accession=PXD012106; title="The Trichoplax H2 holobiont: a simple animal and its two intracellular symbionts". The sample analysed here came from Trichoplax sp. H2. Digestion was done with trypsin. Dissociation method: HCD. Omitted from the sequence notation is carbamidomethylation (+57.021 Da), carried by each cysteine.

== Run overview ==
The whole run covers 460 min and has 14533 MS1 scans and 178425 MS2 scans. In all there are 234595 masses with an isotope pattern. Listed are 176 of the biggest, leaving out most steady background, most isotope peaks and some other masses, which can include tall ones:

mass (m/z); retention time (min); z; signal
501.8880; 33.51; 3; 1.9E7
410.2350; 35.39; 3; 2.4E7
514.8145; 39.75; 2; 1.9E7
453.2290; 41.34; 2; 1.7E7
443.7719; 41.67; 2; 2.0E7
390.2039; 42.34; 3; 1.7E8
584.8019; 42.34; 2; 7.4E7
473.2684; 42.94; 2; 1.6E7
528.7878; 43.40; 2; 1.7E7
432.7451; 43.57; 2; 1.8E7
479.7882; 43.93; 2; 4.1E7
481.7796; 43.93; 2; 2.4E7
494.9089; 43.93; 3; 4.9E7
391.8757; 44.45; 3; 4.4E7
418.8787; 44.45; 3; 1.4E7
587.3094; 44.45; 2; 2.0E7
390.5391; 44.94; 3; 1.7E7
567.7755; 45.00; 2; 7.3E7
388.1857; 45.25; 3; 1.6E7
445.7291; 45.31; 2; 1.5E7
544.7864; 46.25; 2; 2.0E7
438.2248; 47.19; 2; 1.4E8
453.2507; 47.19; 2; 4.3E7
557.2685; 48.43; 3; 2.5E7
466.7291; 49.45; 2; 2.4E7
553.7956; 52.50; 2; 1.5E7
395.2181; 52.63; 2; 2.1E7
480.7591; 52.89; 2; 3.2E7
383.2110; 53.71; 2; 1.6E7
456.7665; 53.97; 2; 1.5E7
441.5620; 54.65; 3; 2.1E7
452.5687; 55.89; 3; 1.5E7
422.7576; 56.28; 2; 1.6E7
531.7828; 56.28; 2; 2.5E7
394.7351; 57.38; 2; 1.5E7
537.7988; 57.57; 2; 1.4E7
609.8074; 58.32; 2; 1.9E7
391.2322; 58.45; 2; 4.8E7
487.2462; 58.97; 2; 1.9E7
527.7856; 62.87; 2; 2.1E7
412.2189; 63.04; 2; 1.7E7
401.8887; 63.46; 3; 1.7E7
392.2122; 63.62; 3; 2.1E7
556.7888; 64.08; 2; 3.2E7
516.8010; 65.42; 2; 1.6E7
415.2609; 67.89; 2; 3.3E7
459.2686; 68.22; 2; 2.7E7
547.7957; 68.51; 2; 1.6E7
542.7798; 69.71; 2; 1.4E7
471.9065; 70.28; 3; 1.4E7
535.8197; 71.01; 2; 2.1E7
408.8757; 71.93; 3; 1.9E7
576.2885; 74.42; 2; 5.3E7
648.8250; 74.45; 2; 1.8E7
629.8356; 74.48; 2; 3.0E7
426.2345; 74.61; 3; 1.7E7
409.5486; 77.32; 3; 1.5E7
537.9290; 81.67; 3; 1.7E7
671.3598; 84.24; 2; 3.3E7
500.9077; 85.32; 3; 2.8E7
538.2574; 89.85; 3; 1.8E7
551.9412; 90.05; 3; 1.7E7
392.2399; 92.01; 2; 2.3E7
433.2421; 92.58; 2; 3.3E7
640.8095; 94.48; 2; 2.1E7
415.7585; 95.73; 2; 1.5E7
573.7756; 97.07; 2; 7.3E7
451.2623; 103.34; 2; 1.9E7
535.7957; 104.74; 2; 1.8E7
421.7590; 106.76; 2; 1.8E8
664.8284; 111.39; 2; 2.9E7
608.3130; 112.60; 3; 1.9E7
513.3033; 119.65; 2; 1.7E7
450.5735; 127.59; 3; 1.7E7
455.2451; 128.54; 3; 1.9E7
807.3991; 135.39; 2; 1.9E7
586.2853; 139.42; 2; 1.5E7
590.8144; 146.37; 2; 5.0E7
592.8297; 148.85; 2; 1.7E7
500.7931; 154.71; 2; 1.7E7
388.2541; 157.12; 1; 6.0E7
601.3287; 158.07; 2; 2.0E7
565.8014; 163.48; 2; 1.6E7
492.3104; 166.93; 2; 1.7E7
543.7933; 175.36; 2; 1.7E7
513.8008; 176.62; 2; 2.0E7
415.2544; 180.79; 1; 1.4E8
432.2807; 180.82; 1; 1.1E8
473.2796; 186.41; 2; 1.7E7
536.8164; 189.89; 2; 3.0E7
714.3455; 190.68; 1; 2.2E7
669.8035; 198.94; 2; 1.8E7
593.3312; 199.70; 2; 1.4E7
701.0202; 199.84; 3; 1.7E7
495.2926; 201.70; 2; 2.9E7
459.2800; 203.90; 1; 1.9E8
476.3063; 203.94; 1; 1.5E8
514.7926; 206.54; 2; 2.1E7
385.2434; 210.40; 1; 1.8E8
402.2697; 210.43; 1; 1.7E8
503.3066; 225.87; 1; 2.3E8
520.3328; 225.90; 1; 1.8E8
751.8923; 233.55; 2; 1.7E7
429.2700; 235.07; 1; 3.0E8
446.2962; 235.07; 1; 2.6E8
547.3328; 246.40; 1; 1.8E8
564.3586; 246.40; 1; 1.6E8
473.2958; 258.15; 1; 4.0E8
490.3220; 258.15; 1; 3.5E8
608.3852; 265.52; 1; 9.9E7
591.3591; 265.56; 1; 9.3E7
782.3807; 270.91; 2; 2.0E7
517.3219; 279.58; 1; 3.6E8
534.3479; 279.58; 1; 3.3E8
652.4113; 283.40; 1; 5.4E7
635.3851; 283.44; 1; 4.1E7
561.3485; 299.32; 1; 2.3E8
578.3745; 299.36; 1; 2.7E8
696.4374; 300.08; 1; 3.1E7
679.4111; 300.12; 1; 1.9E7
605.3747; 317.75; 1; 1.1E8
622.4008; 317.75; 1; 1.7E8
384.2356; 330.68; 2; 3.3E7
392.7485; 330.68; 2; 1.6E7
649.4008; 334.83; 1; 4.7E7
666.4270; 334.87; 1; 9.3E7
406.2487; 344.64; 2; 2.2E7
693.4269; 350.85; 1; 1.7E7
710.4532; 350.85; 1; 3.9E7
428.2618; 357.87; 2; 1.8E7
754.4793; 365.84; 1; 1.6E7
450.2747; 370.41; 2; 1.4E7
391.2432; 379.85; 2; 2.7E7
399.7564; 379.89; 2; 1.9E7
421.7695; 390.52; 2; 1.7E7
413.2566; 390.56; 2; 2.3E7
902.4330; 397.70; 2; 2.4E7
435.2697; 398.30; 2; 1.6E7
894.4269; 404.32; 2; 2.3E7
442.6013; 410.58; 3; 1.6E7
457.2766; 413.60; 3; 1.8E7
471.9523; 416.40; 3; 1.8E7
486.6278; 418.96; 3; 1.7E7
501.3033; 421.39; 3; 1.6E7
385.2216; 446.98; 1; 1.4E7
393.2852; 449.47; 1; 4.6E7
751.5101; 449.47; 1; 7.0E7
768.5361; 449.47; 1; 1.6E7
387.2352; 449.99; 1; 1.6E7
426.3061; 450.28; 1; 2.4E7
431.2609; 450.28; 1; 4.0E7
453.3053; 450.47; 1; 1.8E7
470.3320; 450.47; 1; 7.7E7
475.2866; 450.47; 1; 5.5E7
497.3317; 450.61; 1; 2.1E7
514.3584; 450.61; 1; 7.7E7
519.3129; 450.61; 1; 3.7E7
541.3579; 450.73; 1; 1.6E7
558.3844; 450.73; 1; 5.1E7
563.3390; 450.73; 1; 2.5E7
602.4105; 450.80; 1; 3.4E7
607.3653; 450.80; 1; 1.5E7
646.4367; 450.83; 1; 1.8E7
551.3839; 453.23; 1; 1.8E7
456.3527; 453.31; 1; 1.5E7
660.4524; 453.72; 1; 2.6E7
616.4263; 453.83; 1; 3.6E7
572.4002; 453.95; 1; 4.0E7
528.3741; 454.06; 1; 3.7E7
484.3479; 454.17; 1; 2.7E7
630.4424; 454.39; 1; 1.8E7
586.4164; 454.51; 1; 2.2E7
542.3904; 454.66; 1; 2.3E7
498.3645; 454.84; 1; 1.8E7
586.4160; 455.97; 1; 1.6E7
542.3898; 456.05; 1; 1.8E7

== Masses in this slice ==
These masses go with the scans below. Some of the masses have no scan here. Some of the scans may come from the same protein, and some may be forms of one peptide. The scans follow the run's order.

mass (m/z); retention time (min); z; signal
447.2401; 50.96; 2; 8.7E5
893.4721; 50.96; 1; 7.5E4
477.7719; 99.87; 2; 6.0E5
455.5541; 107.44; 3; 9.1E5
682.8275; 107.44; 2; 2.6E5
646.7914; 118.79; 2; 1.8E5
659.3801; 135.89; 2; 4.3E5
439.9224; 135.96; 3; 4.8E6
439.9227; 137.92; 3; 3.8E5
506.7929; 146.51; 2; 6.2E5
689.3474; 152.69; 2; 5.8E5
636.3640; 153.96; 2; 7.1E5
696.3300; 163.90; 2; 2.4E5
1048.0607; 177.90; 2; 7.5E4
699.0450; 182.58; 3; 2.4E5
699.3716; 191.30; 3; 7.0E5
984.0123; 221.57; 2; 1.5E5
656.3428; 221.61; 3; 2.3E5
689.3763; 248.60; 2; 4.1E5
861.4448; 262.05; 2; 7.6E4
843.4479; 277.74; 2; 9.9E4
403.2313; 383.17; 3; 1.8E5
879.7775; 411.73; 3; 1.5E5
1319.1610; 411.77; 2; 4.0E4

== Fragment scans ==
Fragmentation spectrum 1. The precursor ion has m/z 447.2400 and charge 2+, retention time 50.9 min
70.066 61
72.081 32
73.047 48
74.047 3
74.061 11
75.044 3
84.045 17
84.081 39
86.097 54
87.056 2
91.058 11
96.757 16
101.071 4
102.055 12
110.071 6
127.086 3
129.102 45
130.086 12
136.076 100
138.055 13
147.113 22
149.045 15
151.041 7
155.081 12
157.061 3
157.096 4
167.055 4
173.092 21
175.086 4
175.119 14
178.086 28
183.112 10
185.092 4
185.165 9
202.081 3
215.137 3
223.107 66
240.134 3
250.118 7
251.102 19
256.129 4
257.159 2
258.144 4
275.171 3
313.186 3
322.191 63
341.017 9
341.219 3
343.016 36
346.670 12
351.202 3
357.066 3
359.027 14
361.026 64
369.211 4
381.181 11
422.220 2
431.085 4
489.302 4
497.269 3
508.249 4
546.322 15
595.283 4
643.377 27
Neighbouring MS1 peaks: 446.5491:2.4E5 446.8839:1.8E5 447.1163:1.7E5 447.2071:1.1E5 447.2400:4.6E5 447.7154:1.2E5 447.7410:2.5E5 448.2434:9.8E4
Assignment: YSPGTIQK
Chance of being right: 95%
From: alpha-L-fucosidase (TRIADDRAFT_37144, B3RMV0, Trichoplax adhaerens)
What each peak is:
y1	147.113
y2	275.171
y4	489.302
y5	546.322
y6	643.377
y6^2	322.191
b2	251.102
y1-18	129.102
y1-17	130.086
y2-18	257.159
y2-17	258.144
y6-18^2	313.186
a2	223.107
int(PG-28)	127.086
int(PG)	155.081
int(SP-28)	157.096
int(SP)	185.092
int(TI)	215.137
int(PGT)	256.129
int(PGTI)	369.211
int(PGTIQ)	497.269
imm. P	70.066
imm. T	74.061
imm. Q-17	84.045
imm. K-17	84.081
imm. L/I	86.097
imm. Q	101.071
imm. Y	136.076

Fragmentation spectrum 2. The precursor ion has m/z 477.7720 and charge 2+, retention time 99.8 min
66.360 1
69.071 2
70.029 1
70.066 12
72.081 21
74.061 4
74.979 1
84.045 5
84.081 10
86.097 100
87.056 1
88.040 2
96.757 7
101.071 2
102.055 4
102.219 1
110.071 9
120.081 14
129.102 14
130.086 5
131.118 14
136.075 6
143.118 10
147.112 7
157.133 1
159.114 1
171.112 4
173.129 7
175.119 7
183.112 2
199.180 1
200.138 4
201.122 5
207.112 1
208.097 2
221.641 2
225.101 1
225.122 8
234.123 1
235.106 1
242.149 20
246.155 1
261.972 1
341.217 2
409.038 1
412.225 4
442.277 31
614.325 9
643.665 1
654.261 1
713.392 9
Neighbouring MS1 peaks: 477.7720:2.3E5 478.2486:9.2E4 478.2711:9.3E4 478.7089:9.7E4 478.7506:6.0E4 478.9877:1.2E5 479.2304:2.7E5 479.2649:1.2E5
Assignment: IQVGDPVAR
Chance of being right: 99%
From: DNA-directed RNA polymerases I, II, and III subunit RPABC1 (TRIADDRAFT_38029, B3S3Q9, Trichoplax adhaerens)
What each peak is:
y1	175.119
y2	246.155
y4	442.277
y4^2	221.641
y6	614.325
y7	713.392
b2	242.149
b3	341.217
y8-18^2	412.225
b2-17	225.122
int(VA-28)	143.118
int(VA)	171.112
imm. P	70.066
imm. V	72.081
imm. Q-17	84.045
imm. L/I	86.097
imm. D	88.040
imm. Q	101.071

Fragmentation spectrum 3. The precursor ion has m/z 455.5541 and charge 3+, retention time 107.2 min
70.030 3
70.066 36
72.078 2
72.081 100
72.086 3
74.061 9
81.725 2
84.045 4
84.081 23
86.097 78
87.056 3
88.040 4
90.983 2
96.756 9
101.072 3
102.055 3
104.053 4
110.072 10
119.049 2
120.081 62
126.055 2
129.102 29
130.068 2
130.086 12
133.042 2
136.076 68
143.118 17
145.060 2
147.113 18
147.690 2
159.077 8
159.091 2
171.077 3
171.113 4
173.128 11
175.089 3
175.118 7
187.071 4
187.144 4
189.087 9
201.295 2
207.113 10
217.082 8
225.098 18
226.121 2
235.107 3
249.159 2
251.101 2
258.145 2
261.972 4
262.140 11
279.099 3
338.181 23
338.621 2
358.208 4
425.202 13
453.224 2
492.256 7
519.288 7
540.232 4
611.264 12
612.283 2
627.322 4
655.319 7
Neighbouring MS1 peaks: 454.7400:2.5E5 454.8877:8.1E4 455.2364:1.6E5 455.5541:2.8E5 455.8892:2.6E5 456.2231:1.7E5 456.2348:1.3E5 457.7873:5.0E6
Assignment: SHLPGYVADYDK
Chance of being right: 99%
From: Peroxiredoxin-5 (TRIADDRAFT_49711, B3RLY4, Trichoplax adhaerens)
What each peak is:
y1	147.113
y1^2	74.061
y2	262.140
y3	425.202
y4	540.232
y5	611.264
b2	225.098
b3	338.181
b5	492.256
b6	655.319
y1-18	129.102
y1-17	130.086
a6	627.322
int(VA-28)	143.118
int(AD-28)	159.077
int(VA)	171.113
int(AD)	187.071
int(DY-28)	251.101
int(DY)	279.099
imm. P	70.066
imm. V	72.081
imm. K-17	84.081
imm. L/I	86.097
imm. D	88.040
imm. H	110.072
imm. Y	136.076

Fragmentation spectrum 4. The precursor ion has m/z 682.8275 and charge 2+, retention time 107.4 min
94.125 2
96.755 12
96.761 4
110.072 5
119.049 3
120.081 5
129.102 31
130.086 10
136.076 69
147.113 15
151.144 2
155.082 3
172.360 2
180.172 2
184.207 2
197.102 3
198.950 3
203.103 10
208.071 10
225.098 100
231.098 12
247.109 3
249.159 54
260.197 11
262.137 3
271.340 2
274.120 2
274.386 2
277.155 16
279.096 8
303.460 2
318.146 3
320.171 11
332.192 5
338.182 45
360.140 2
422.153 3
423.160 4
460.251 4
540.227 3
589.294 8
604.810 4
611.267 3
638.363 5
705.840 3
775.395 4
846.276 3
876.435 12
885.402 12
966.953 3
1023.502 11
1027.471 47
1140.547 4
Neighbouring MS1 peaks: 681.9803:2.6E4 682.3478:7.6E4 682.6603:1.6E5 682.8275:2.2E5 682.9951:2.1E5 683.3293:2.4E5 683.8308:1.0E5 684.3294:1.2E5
The same neutral mass as scan 3, in a different charge state and at about the same time. The peaks in common include that scan's b2, b3, y1, y2, y4 and y5.
Assignment: SHLPGYVADYDK
Chance of being right: 99%
From: Peroxiredoxin-5 (TRIADDRAFT_49711, B3RLY4, Trichoplax adhaerens)
What each peak is:
y1	147.113
y2	262.137
y4	540.227
y5	611.267
y9	1027.471
y10	1140.547
b2	225.098
b3	338.182
y1-18	129.102
y1-17	130.086
b3-18	320.171
a2	197.102
int(PG)	155.082
int(DY)	279.096
int(PGY)	318.146
imm. H	110.072
imm. Y	136.076

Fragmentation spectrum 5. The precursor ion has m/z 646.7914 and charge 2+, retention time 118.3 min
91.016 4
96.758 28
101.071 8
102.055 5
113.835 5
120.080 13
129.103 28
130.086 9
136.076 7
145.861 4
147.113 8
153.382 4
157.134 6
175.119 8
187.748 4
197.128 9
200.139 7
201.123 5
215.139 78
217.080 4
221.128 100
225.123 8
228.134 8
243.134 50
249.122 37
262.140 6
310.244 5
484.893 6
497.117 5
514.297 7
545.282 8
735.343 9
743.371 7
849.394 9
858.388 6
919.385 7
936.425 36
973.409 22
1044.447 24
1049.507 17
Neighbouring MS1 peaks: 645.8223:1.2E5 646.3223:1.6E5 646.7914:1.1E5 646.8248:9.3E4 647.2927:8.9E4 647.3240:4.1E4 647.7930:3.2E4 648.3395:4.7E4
Assignment: TFADDNDERPI
Chance of being right: 99%
From: Phosphatidic acid phosphatase type 2/haloperoxidase domain-containing protein (TRIADDRAFT_64077, B3S2K5, Trichoplax adhaerens)
What each peak is:
y4	514.297
y6	743.371
y7	858.388
y8	973.409
y9	1044.447
b2	249.122
a2	221.128
imm. E	102.055
imm. F	120.080

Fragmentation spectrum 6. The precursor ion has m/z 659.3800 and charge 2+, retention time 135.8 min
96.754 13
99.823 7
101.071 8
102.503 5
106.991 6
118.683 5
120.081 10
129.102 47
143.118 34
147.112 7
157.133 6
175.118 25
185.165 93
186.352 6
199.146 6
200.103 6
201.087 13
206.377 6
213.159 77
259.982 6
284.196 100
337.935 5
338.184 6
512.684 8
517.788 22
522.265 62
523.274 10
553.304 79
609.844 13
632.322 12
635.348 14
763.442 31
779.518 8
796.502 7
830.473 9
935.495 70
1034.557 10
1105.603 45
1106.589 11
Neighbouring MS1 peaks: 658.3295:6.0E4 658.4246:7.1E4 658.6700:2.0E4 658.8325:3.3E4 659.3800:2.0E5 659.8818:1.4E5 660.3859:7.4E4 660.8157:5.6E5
Assignment: VIAVGDKIPSYR
Chance of being right: 99%
From: Peroxiredoxin-5 (TRIADDRAFT_49711, B3RLY4, Trichoplax adhaerens)
What each peak is:
y1	175.118
y2	338.184
y4	522.265
y5	635.348
y6	763.442
y8	935.495
y9	1034.557
y9^2	517.788
y10	1105.603
y10^2	553.304
y11^2	609.844
b2	213.159
b3	284.196
b8	796.502
a2	185.165

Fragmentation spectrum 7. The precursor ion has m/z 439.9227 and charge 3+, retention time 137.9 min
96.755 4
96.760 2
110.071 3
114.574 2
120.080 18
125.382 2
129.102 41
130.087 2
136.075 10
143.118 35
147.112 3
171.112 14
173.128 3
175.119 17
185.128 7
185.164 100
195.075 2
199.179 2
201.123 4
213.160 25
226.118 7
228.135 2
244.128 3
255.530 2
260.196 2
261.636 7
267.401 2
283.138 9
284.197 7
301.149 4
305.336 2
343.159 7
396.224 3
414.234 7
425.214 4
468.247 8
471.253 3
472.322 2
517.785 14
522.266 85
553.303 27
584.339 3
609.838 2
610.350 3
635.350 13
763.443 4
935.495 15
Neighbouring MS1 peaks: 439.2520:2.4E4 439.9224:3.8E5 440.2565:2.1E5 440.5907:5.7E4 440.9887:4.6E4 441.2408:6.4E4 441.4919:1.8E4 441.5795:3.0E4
The same neutral mass as scan 6, at another charge, but 2 min later. Recurring here: that scan's y1, y4, y5, y6, y8, y9^2, y10^2 and y11^2.
Assignment: VIAVGDKIPSYR
Chance of being right: 99%
From: Peroxiredoxin-5 (TRIADDRAFT_49711, B3RLY4, Trichoplax adhaerens)
What each peak is:
y1	175.119
y3	425.214
y4	522.266
y4^2	261.636
y5	635.350
y6	763.443
y8	935.495
y8^2	468.247
y9^2	517.785
y10^2	553.303
y11^2	609.838
b2	213.160
b3	284.197
a2	185.164
int(AV-28)	143.118
int(AV)	171.112
int(IA)	185.128
int(AVG)	228.135
int(DK)	244.128
int(GDK)	301.149
int(AVGD)	343.159
int(GDKI)	414.234
imm. Y	136.075

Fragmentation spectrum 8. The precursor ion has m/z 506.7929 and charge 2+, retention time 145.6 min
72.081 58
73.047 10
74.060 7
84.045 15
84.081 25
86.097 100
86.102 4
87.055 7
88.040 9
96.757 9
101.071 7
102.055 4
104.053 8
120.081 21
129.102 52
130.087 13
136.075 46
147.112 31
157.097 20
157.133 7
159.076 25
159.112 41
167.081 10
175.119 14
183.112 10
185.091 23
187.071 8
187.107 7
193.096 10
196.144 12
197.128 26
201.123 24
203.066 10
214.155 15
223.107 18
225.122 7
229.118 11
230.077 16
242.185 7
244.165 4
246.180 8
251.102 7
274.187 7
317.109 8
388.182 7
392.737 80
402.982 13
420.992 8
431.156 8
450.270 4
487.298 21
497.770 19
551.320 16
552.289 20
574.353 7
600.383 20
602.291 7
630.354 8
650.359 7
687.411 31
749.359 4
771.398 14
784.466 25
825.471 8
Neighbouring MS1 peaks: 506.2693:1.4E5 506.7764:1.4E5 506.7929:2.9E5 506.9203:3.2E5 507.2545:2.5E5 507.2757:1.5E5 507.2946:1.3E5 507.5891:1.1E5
Assignment: LDPSINVVR
Chance of being right: 99%
From: Glutathione synthetase (TRIADDRAFT_52594, B3RJE3, Trichoplax adhaerens)
What each peak is:
y1	175.119
y2	274.187
y4	487.298
y5	600.383
y6	687.411
y7	784.466
y7^2	392.737
b2	229.118
a2	201.123
imm. V	72.081
imm. L/I	86.097
imm. N	87.055
imm. D	88.040

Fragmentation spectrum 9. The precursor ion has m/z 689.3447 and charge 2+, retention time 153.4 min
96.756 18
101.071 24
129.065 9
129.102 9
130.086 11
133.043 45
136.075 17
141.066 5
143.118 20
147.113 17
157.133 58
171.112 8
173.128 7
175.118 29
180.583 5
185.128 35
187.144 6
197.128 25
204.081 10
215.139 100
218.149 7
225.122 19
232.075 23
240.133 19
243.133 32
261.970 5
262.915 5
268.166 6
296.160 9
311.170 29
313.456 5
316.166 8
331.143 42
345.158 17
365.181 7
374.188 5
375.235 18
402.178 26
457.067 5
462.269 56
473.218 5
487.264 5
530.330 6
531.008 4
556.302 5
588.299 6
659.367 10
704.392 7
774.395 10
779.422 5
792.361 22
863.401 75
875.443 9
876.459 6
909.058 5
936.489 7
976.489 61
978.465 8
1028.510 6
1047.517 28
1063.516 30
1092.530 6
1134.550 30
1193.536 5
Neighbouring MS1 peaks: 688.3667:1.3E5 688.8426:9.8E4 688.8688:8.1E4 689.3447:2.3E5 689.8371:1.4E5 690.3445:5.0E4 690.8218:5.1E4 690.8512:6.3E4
Assignment: IATNNCLEPFAK
Chance of being right: 99%
From: Glutathione synthetase (TRIADDRAFT_52594, B3RJE3, Trichoplax adhaerens)
What each peak is:
y1	147.113
y2	218.149
y4	462.269
y6	704.392
y8	978.465
b2	185.128
y1-18	129.102
y1-17	130.086
b3-18	268.166
a2	157.133
imm. C(cam)	133.043

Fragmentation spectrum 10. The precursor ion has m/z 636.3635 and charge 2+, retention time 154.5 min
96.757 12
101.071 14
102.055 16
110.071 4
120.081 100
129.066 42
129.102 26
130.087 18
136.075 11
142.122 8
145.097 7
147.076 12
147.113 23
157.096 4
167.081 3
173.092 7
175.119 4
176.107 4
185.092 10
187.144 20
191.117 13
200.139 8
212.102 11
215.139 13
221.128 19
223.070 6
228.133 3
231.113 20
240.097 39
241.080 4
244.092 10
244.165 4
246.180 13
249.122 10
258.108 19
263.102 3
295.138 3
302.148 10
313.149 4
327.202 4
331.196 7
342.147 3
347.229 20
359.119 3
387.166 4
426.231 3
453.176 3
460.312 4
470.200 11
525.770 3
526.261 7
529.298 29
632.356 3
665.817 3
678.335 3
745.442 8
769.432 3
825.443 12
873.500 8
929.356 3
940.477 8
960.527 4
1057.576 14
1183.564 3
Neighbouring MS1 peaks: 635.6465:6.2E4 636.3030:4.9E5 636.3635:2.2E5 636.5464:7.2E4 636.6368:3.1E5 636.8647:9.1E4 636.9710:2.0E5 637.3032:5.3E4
Assignment: LTPSQLSTISPK
Chance of being right: 99%
From: Glutathione synthetase (TRIADDRAFT_52594, B3RJE3, Trichoplax adhaerens)
What each peak is:
y1	147.113
y2	244.165
y3	331.196
y6	632.356
y7	745.442
y8	873.500
y9	960.527
y10	1057.576
y10^2	529.298
b2	215.139
y1-18	129.102
y1-17	130.087
a2	187.144
int(PSQ-18)	295.138
int(PSQ)	313.149
int(PSQL)	426.231
imm. Q	101.071
Probable second peptide in the scan: EQFTAFDQDGNGHITVK, 3+, precursor 636.30. Ions: y2 246.180, b2 258.108, y3 347.229, y4 460.312, y9 940.477, y11 1183.564

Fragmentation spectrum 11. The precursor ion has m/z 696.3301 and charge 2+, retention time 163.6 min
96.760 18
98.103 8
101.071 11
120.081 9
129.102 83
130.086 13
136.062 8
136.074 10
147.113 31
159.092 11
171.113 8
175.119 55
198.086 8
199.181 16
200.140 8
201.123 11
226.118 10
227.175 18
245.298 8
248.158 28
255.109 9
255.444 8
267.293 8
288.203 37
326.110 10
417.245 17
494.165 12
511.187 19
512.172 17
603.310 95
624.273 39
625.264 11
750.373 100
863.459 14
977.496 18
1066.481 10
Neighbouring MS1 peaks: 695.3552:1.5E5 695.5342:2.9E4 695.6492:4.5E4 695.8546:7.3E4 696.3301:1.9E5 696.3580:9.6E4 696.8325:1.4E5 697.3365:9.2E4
Assignment: EGGGNNLFGEEIR
Chance of being right: 99%
From: Glutathione synthetase (TRIADDRAFT_52594, B3RJE3, Trichoplax adhaerens)
What each peak is:
y1	175.119
y2	288.203
y3	417.245
y5	603.310
y6	750.373
y7	863.459
y8	977.496
b6-18	511.187
b6-17	512.172
b7-18	624.273
b7-17	625.264
imm. F	120.081

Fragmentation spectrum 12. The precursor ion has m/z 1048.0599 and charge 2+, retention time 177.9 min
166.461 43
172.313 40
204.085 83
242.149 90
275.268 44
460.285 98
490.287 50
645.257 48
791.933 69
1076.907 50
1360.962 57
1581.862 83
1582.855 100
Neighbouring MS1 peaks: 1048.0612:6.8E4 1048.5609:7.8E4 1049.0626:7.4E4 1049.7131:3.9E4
Assignment: LQQGSPGNNVDIAELVANKK
Chance of being right: 60%
Other possibilities: another sequence or form (40%)
From: Peroxiredoxin-5 (TRIADDRAFT_49711, B3RLY4, Trichoplax adhaerens), if the peptide is right
What each peak is:
y4	460.285
y15	1581.862
b2	242.149
y15 iso1	1582.855

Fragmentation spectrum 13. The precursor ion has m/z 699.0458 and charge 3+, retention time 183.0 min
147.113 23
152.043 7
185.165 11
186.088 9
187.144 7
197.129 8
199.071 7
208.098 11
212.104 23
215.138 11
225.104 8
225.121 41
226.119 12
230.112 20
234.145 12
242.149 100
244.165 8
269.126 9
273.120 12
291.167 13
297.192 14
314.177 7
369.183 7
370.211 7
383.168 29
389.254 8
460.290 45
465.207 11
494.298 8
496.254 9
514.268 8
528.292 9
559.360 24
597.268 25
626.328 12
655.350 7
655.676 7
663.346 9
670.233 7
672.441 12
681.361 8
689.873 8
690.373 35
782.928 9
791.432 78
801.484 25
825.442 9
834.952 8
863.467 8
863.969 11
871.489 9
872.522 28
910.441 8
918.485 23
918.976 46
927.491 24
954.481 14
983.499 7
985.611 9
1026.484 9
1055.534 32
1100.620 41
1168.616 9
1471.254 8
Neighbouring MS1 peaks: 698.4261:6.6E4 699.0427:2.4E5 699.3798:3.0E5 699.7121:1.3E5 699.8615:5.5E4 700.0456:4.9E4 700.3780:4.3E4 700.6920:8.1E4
Assignment: LQQGSPGNNVDIAELVANKK
Chance of being right: 99%
From: Peroxiredoxin-5 (TRIADDRAFT_49711, B3RLY4, Trichoplax adhaerens)
What each peak is:
y1	147.113
y3	389.254
y4	460.290
y5	559.360
y6	672.441
y7	801.484
y8	872.522
y9	985.611
y10	1100.620
y15^2	791.432
y16^2	834.952
y17^2	863.467
y18^2	927.491
b2	242.149
b3	370.211
b5	514.268
y15-17^2	782.928
y18-18^2	918.485
y18-17^2	918.976
b2-17	225.121
b5-18	496.254
int(QG)	186.088
int(PGN)	269.126
int(QGS)	273.120
int(PGNN)	383.168
int(PGNNVD)	597.268
y17^2 iso1	863.969

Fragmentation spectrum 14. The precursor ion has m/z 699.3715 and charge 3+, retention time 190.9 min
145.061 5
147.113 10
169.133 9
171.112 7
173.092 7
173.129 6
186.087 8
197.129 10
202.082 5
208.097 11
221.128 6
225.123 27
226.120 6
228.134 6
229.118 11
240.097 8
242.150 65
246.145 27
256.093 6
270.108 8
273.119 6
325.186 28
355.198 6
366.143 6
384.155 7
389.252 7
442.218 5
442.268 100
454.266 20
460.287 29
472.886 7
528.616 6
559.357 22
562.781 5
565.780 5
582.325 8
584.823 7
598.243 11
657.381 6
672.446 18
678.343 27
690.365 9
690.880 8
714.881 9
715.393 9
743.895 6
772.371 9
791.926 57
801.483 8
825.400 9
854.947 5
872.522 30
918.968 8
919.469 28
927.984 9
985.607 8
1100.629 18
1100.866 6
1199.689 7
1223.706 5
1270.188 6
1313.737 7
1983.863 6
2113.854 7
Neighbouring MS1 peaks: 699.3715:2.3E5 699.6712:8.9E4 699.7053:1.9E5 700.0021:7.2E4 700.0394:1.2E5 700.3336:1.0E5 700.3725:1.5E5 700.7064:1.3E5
Against scan 13, the neutral mass is about 0.98 Da heavier. Shared peaks include that scan's y3, y4, y5, y6, y7, y8, y9 and y10. Moved by the same mass, divided by the ion's charge: scan 13's y15^2 to 791.926, y18^2 to 927.984.
Assignment: LQQGSPGN(+0.98)NVDIAELVANKK
Chance of being right: 90%
Other possibilities: LQQGSPGNN(+0.98)VDIAELVANKK (5%)
Positional isomers that this scan does not fully resolve.
From: Peroxiredoxin-5 (TRIADDRAFT_49711, B3RLY4, Trichoplax adhaerens)
What each peak is, assuming the first:
y1	147.113
y3	389.252
y4	460.287
y5	559.357
y6	672.446
y7	801.483
y8	872.522
y9	985.607
y10	1100.629
y11	1199.689
y12	1313.737
y12^2	657.381
y13^2	714.881
y15^2	791.926
y18^2	927.984
b2	242.150
y17-18^2	854.947
y18-18^2	918.968
y18-17^2	919.469
b2-17	225.123
int(GS)	145.061
int(VA)	171.112
int(QG)	186.087
int(DI)	229.118
int(PGN(+0.98))	270.108
int(QGS)	273.119
int(PGN(+0.98)NVD)	598.243

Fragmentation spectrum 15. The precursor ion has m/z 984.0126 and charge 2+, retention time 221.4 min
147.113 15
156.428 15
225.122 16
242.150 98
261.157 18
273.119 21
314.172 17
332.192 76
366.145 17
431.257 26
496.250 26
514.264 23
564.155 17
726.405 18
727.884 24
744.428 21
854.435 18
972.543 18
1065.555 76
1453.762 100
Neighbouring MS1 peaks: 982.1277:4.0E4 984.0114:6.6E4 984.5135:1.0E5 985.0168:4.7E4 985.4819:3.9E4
Compared with scan 13, the neutral mass is about 128.10 Da lighter. Shared peaks include that scan's b2, b5 and y1. Shifted by that mass: scan 13's y3 to 261.157 (y2 here), y4 to 332.192 (y3 here), y5 to 431.257 (y4 here), y8 to 744.428 (y7 here).
Assignment: LQQGSPGNNVDIAELVANK
Chance of being right: 90%
From: Peroxiredoxin-5 (TRIADDRAFT_49711, B3RLY4, Trichoplax adhaerens)
What each peak is:
y1	147.113
y2	261.157
y3	332.192
y4	431.257
y7	744.428
y9	972.543
y14	1453.762
b2	242.150
b5	514.264
y7-18	726.405
y17-18^2	854.435
b2-17	225.122
b5-18	496.250
int(QGS)	273.119
int(IAE)	314.172

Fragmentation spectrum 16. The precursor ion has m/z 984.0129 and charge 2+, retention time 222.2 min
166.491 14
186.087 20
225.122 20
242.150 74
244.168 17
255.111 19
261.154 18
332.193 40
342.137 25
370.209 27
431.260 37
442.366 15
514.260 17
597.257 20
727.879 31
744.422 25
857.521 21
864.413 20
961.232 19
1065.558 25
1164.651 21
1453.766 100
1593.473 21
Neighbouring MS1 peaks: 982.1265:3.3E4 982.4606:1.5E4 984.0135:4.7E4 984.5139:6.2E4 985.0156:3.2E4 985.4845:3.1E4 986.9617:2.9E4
The same precursor as scan 15. The peaks in common include scan 15's b2, b5, y2, y3, y4, y7 and y14.
Assignment: LQQGSPGNNVDIAELVANK
Chance of being right: 90%
From: Peroxiredoxin-5 (TRIADDRAFT_49711, B3RLY4, Trichoplax adhaerens)
What each peak is:
y2	261.154
y3	332.193
y4	431.260
y7	744.422
y8	857.521
y14	1453.766
b2	242.150
b3	370.209
b5	514.260
b2-17	225.122
int(QG)	186.087

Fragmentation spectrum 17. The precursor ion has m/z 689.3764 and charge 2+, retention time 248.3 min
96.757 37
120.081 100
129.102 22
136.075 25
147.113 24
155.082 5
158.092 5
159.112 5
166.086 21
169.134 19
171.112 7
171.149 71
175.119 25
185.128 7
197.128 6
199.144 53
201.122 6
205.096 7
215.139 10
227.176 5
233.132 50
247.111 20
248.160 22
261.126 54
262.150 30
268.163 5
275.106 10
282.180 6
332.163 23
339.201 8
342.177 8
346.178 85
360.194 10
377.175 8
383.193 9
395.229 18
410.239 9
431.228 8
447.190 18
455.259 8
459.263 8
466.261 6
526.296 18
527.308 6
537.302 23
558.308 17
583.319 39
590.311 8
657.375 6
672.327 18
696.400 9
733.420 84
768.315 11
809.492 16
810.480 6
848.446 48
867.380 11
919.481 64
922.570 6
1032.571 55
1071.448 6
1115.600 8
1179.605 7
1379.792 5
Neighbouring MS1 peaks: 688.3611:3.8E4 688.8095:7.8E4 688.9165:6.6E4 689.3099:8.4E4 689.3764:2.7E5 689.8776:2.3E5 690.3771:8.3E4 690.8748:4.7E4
Assignment: VVM(+15.99)LADPVAAFTK
Chance of being right: 99%
From: Peroxiredoxin-5 (TRIADDRAFT_49711, B3RLY4, Trichoplax adhaerens)
What each peak is:
y1	147.113
y2	248.160
y3	395.229
y4	466.261
y5	537.302
y7	733.420
y8	848.446
y9	919.481
y10	1032.571
y11	1179.605
y11^2	590.311
b2	199.144
b3	346.178
b4	459.263
y1-18	129.102
y11-64	1115.600
y11-64^2	558.308
b3-64	282.180
a2	171.149
p-64^2	657.375
int(PV-28)	169.134
int(LA)	185.128
int(PV)	197.128
int(M(+15.99)L-28)	233.132
int(VM(+15.99))	247.111
int(M(+15.99)L)	261.126
int(PVA)	268.163
int(M(+15.99)LA)	332.163
int(PVAA)	339.201
int(VM(+15.99)L)	360.194
int(ADPV)	383.193
int(VM(+15.99)LA)	431.228
int(M(+15.99)LAD)	447.190
imm. F	120.081
Probable second peptide in the scan: IGVNAILLGPPGAGK, 2+, precursor 688.92. Ions: b2 171.112, b5 455.259, y6 526.296, y7 583.319, y8 696.400, y10 922.570

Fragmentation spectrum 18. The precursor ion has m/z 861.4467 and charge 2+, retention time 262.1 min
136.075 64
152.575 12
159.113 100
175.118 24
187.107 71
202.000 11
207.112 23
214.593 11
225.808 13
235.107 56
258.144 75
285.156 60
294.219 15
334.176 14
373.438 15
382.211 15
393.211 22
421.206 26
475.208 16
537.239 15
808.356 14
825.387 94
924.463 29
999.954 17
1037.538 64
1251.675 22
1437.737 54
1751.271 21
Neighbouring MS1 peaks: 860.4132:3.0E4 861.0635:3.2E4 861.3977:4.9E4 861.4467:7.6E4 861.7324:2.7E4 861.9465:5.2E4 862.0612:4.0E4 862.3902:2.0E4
Assignment: NAVGETIIVPNFYER
Chance of being right: 90%
From: Cytokinin riboside 5'-monophosphate phosphoribohydrolase (TRIADDRAFT_61856, B3SC66, Trichoplax adhaerens)
What each peak is:
y1	175.118
y6	825.387
y7	924.463
y8	1037.538
y10	1251.675
y12	1437.737
b3	285.156
y6-17	808.356
imm. Y	136.075

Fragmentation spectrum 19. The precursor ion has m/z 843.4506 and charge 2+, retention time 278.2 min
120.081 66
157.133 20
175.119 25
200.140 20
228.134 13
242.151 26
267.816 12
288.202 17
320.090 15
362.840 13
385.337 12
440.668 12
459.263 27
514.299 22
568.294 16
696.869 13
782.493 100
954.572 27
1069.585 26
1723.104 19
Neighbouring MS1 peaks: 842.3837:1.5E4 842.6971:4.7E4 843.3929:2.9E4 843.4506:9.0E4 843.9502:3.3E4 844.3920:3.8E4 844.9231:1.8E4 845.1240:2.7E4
Assignment: AIGM(+15.99)DLDATPILGNIR
Chance of being right: 90%
From: Peroxiredoxin-5 (TRIADDRAFT_49711, B3RLY4, Trichoplax adhaerens)
What each peak is:
y1	175.119
y2	288.202
y4	459.263
y7	782.493
y9	954.572
y10	1069.585
b3	242.151
a2	157.133
int(NI-28)	200.140
int(NI)	228.134
int(GM(+15.99)D)	320.090

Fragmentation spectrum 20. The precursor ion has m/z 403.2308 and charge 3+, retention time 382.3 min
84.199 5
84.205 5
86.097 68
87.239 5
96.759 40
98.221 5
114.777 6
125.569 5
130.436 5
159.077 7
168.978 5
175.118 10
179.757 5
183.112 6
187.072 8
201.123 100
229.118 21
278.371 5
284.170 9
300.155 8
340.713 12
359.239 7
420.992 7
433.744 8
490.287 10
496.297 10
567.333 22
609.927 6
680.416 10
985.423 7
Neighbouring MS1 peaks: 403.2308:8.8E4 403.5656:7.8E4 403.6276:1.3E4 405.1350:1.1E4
Assignment: DLLGELAHAIR
Chance of being right: 99%
From: alpha-L-fucosidase (TRIADDRAFT_37144, B3RMV0, Trichoplax adhaerens)
What each peak is:
y1	175.118
y3	359.239
y4	496.297
y5	567.333
y5^2	284.170
y6	680.416
y6^2	340.713
y8^2	433.744
y9^2	490.287
b2	229.118
a2	201.123
int(GE-28)	159.077
int(GE)	187.072
int(LGE)	300.155
imm. L/I	86.097

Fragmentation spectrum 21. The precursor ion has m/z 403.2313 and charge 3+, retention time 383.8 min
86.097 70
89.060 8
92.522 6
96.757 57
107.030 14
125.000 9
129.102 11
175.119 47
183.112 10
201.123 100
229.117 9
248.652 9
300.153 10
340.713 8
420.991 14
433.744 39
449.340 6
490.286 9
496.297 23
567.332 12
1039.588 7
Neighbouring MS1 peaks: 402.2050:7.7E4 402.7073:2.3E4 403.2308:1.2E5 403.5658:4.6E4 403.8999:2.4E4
The same precursor as scan 20, but 2 min later. The peaks in common include that scan's b2, y1, y4, y5, y6^2, y8^2 and y9^2.
Assignment: DLLGELAHAIR
Chance of being right: 99%
From: alpha-L-fucosidase (TRIADDRAFT_37144, B3RMV0, Trichoplax adhaerens)
What each peak is:
y1	175.119
y4	496.297
y4^2	248.652
y5	567.332
y6^2	340.713
y8^2	433.744
y9^2	490.286
b2	229.117
a2	201.123
int(LGE)	300.153
imm. L/I	86.097

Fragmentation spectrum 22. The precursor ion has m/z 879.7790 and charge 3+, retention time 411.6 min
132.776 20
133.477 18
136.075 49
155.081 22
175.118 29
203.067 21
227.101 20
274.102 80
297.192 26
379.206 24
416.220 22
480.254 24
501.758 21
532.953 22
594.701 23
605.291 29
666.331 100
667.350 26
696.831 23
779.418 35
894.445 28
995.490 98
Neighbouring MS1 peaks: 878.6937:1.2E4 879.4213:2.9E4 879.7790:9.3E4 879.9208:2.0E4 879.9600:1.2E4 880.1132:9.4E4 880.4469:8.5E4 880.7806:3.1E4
Assignment: SDAFIALPGGIGTVDEVTDIWTGFR
Chance of being right: 90%
From: Cytokinin riboside 5'-monophosphate phosphoribohydrolase (TRIADDRAFT_61856, B3SC66, Trichoplax adhaerens)
What each peak is:
y1	175.118
y3	379.206
y4	480.254
y5	666.331
y6	779.418
y7	894.445
y8	995.490
b2	203.067
b3	274.102
b6	605.291
int(PG)	155.081

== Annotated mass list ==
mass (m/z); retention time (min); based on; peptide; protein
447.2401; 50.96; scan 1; YSPGTIQK; alpha-L-fucosidase (B3RMV0)
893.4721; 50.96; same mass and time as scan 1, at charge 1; YSPGTIQK; alpha-L-fucosidase (B3RMV0)
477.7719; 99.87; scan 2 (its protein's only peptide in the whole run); IQVGDPVAR; DNA-directed RNA polymerases I, II, and III subunit RPABC1 (B3S3Q9) (rests on one peptide)
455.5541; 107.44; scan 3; SHLPGYVADYDK; Peroxiredoxin-5 (B3RLY4)
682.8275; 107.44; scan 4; SHLPGYVADYDK; Peroxiredoxin-5 (B3RLY4)
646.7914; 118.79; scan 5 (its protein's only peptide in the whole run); TFADDNDERPI; Phosphatidic acid phosphatase type 2/haloperoxidase domain-containing protein (B3S2K5) (rests on one peptide)
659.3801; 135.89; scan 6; VIAVGDKIPSYR; Peroxiredoxin-5 (B3RLY4)
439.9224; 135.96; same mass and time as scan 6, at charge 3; VIAVGDKIPSYR; Peroxiredoxin-5 (B3RLY4)
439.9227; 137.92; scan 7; VIAVGDKIPSYR; Peroxiredoxin-5 (B3RLY4)
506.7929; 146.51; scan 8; LDPSINVVR; Glutathione synthetase (B3RJE3)
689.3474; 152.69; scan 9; IATNNCLEPFAK; Glutathione synthetase (B3RJE3)
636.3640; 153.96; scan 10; LTPSQLSTISPK; Glutathione synthetase (B3RJE3)
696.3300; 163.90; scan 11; EGGGNNLFGEEIR; Glutathione synthetase (B3RJE3)
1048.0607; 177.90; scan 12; LQQGSPGNNVDIAELVANKK (uncertain); Peroxiredoxin-5 (B3RLY4), if the peptide is right
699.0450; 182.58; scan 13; LQQGSPGNNVDIAELVANKK; Peroxiredoxin-5 (B3RLY4)
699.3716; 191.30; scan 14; LQQGSPGN(+0.98)NVDIAELVANKK (site uncertain); Peroxiredoxin-5 (B3RLY4)
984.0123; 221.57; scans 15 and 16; LQQGSPGNNVDIAELVANK; Peroxiredoxin-5 (B3RLY4)
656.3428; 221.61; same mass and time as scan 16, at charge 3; LQQGSPGNNVDIAELVANK; Peroxiredoxin-5 (B3RLY4)
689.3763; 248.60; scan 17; VVM(+15.99)LADPVAAFTK; Peroxiredoxin-5 (B3RLY4)
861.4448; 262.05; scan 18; NAVGETIIVPNFYER; Cytokinin riboside 5'-monophosphate phosphoribohydrolase (B3SC66)
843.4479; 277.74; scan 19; AIGM(+15.99)DLDATPILGNIR; Peroxiredoxin-5 (B3RLY4)
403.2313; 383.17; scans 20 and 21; DLLGELAHAIR; alpha-L-fucosidase (B3RMV0)
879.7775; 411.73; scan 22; SDAFIALPGGIGTVDEVTDIWTGFR; Cytokinin riboside 5'-monophosphate phosphoribohydrolase (B3SC66)
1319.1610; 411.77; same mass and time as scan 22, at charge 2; SDAFIALPGGIGTVDEVTDIWTGFR; Cytokinin riboside 5'-monophosphate phosphoribohydrolase (B3SC66)

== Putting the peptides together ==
- Scans 1, 20 and 21: 2 peptides of alpha-L-fucosidase (TRIADDRAFT_37144, B3RMV0, Trichoplax adhaerens). These scans cover residues 156-166 and 277-284 of its 463 residues.
- Scans 3, 4, 6, 7, 13, 14, 15, 16, 17 and 19: 6 peptides of Peroxiredoxin-5 (TRIADDRAFT_49711, B3RLY4, Trichoplax adhaerens). These scans cover residues 2-33, 50-61 and 94-122 of its 159 residues. Scan 12 may belong here too.
- Scans 8, 9, 10 and 11: 4 peptides of Glutathione synthetase (TRIADDRAFT_52594, B3RJE3, Trichoplax adhaerens). These scans cover residues 10-21, 182-193, 233-241 and 372-384 of its 480 residues.
- Scans 18 and 22: 2 peptides of Cytokinin riboside 5'-monophosphate phosphoribohydrolase (TRIADDRAFT_61856, B3SC66, Trichoplax adhaerens). These scans cover residues 74-88 and 96-120 of its 183 residues.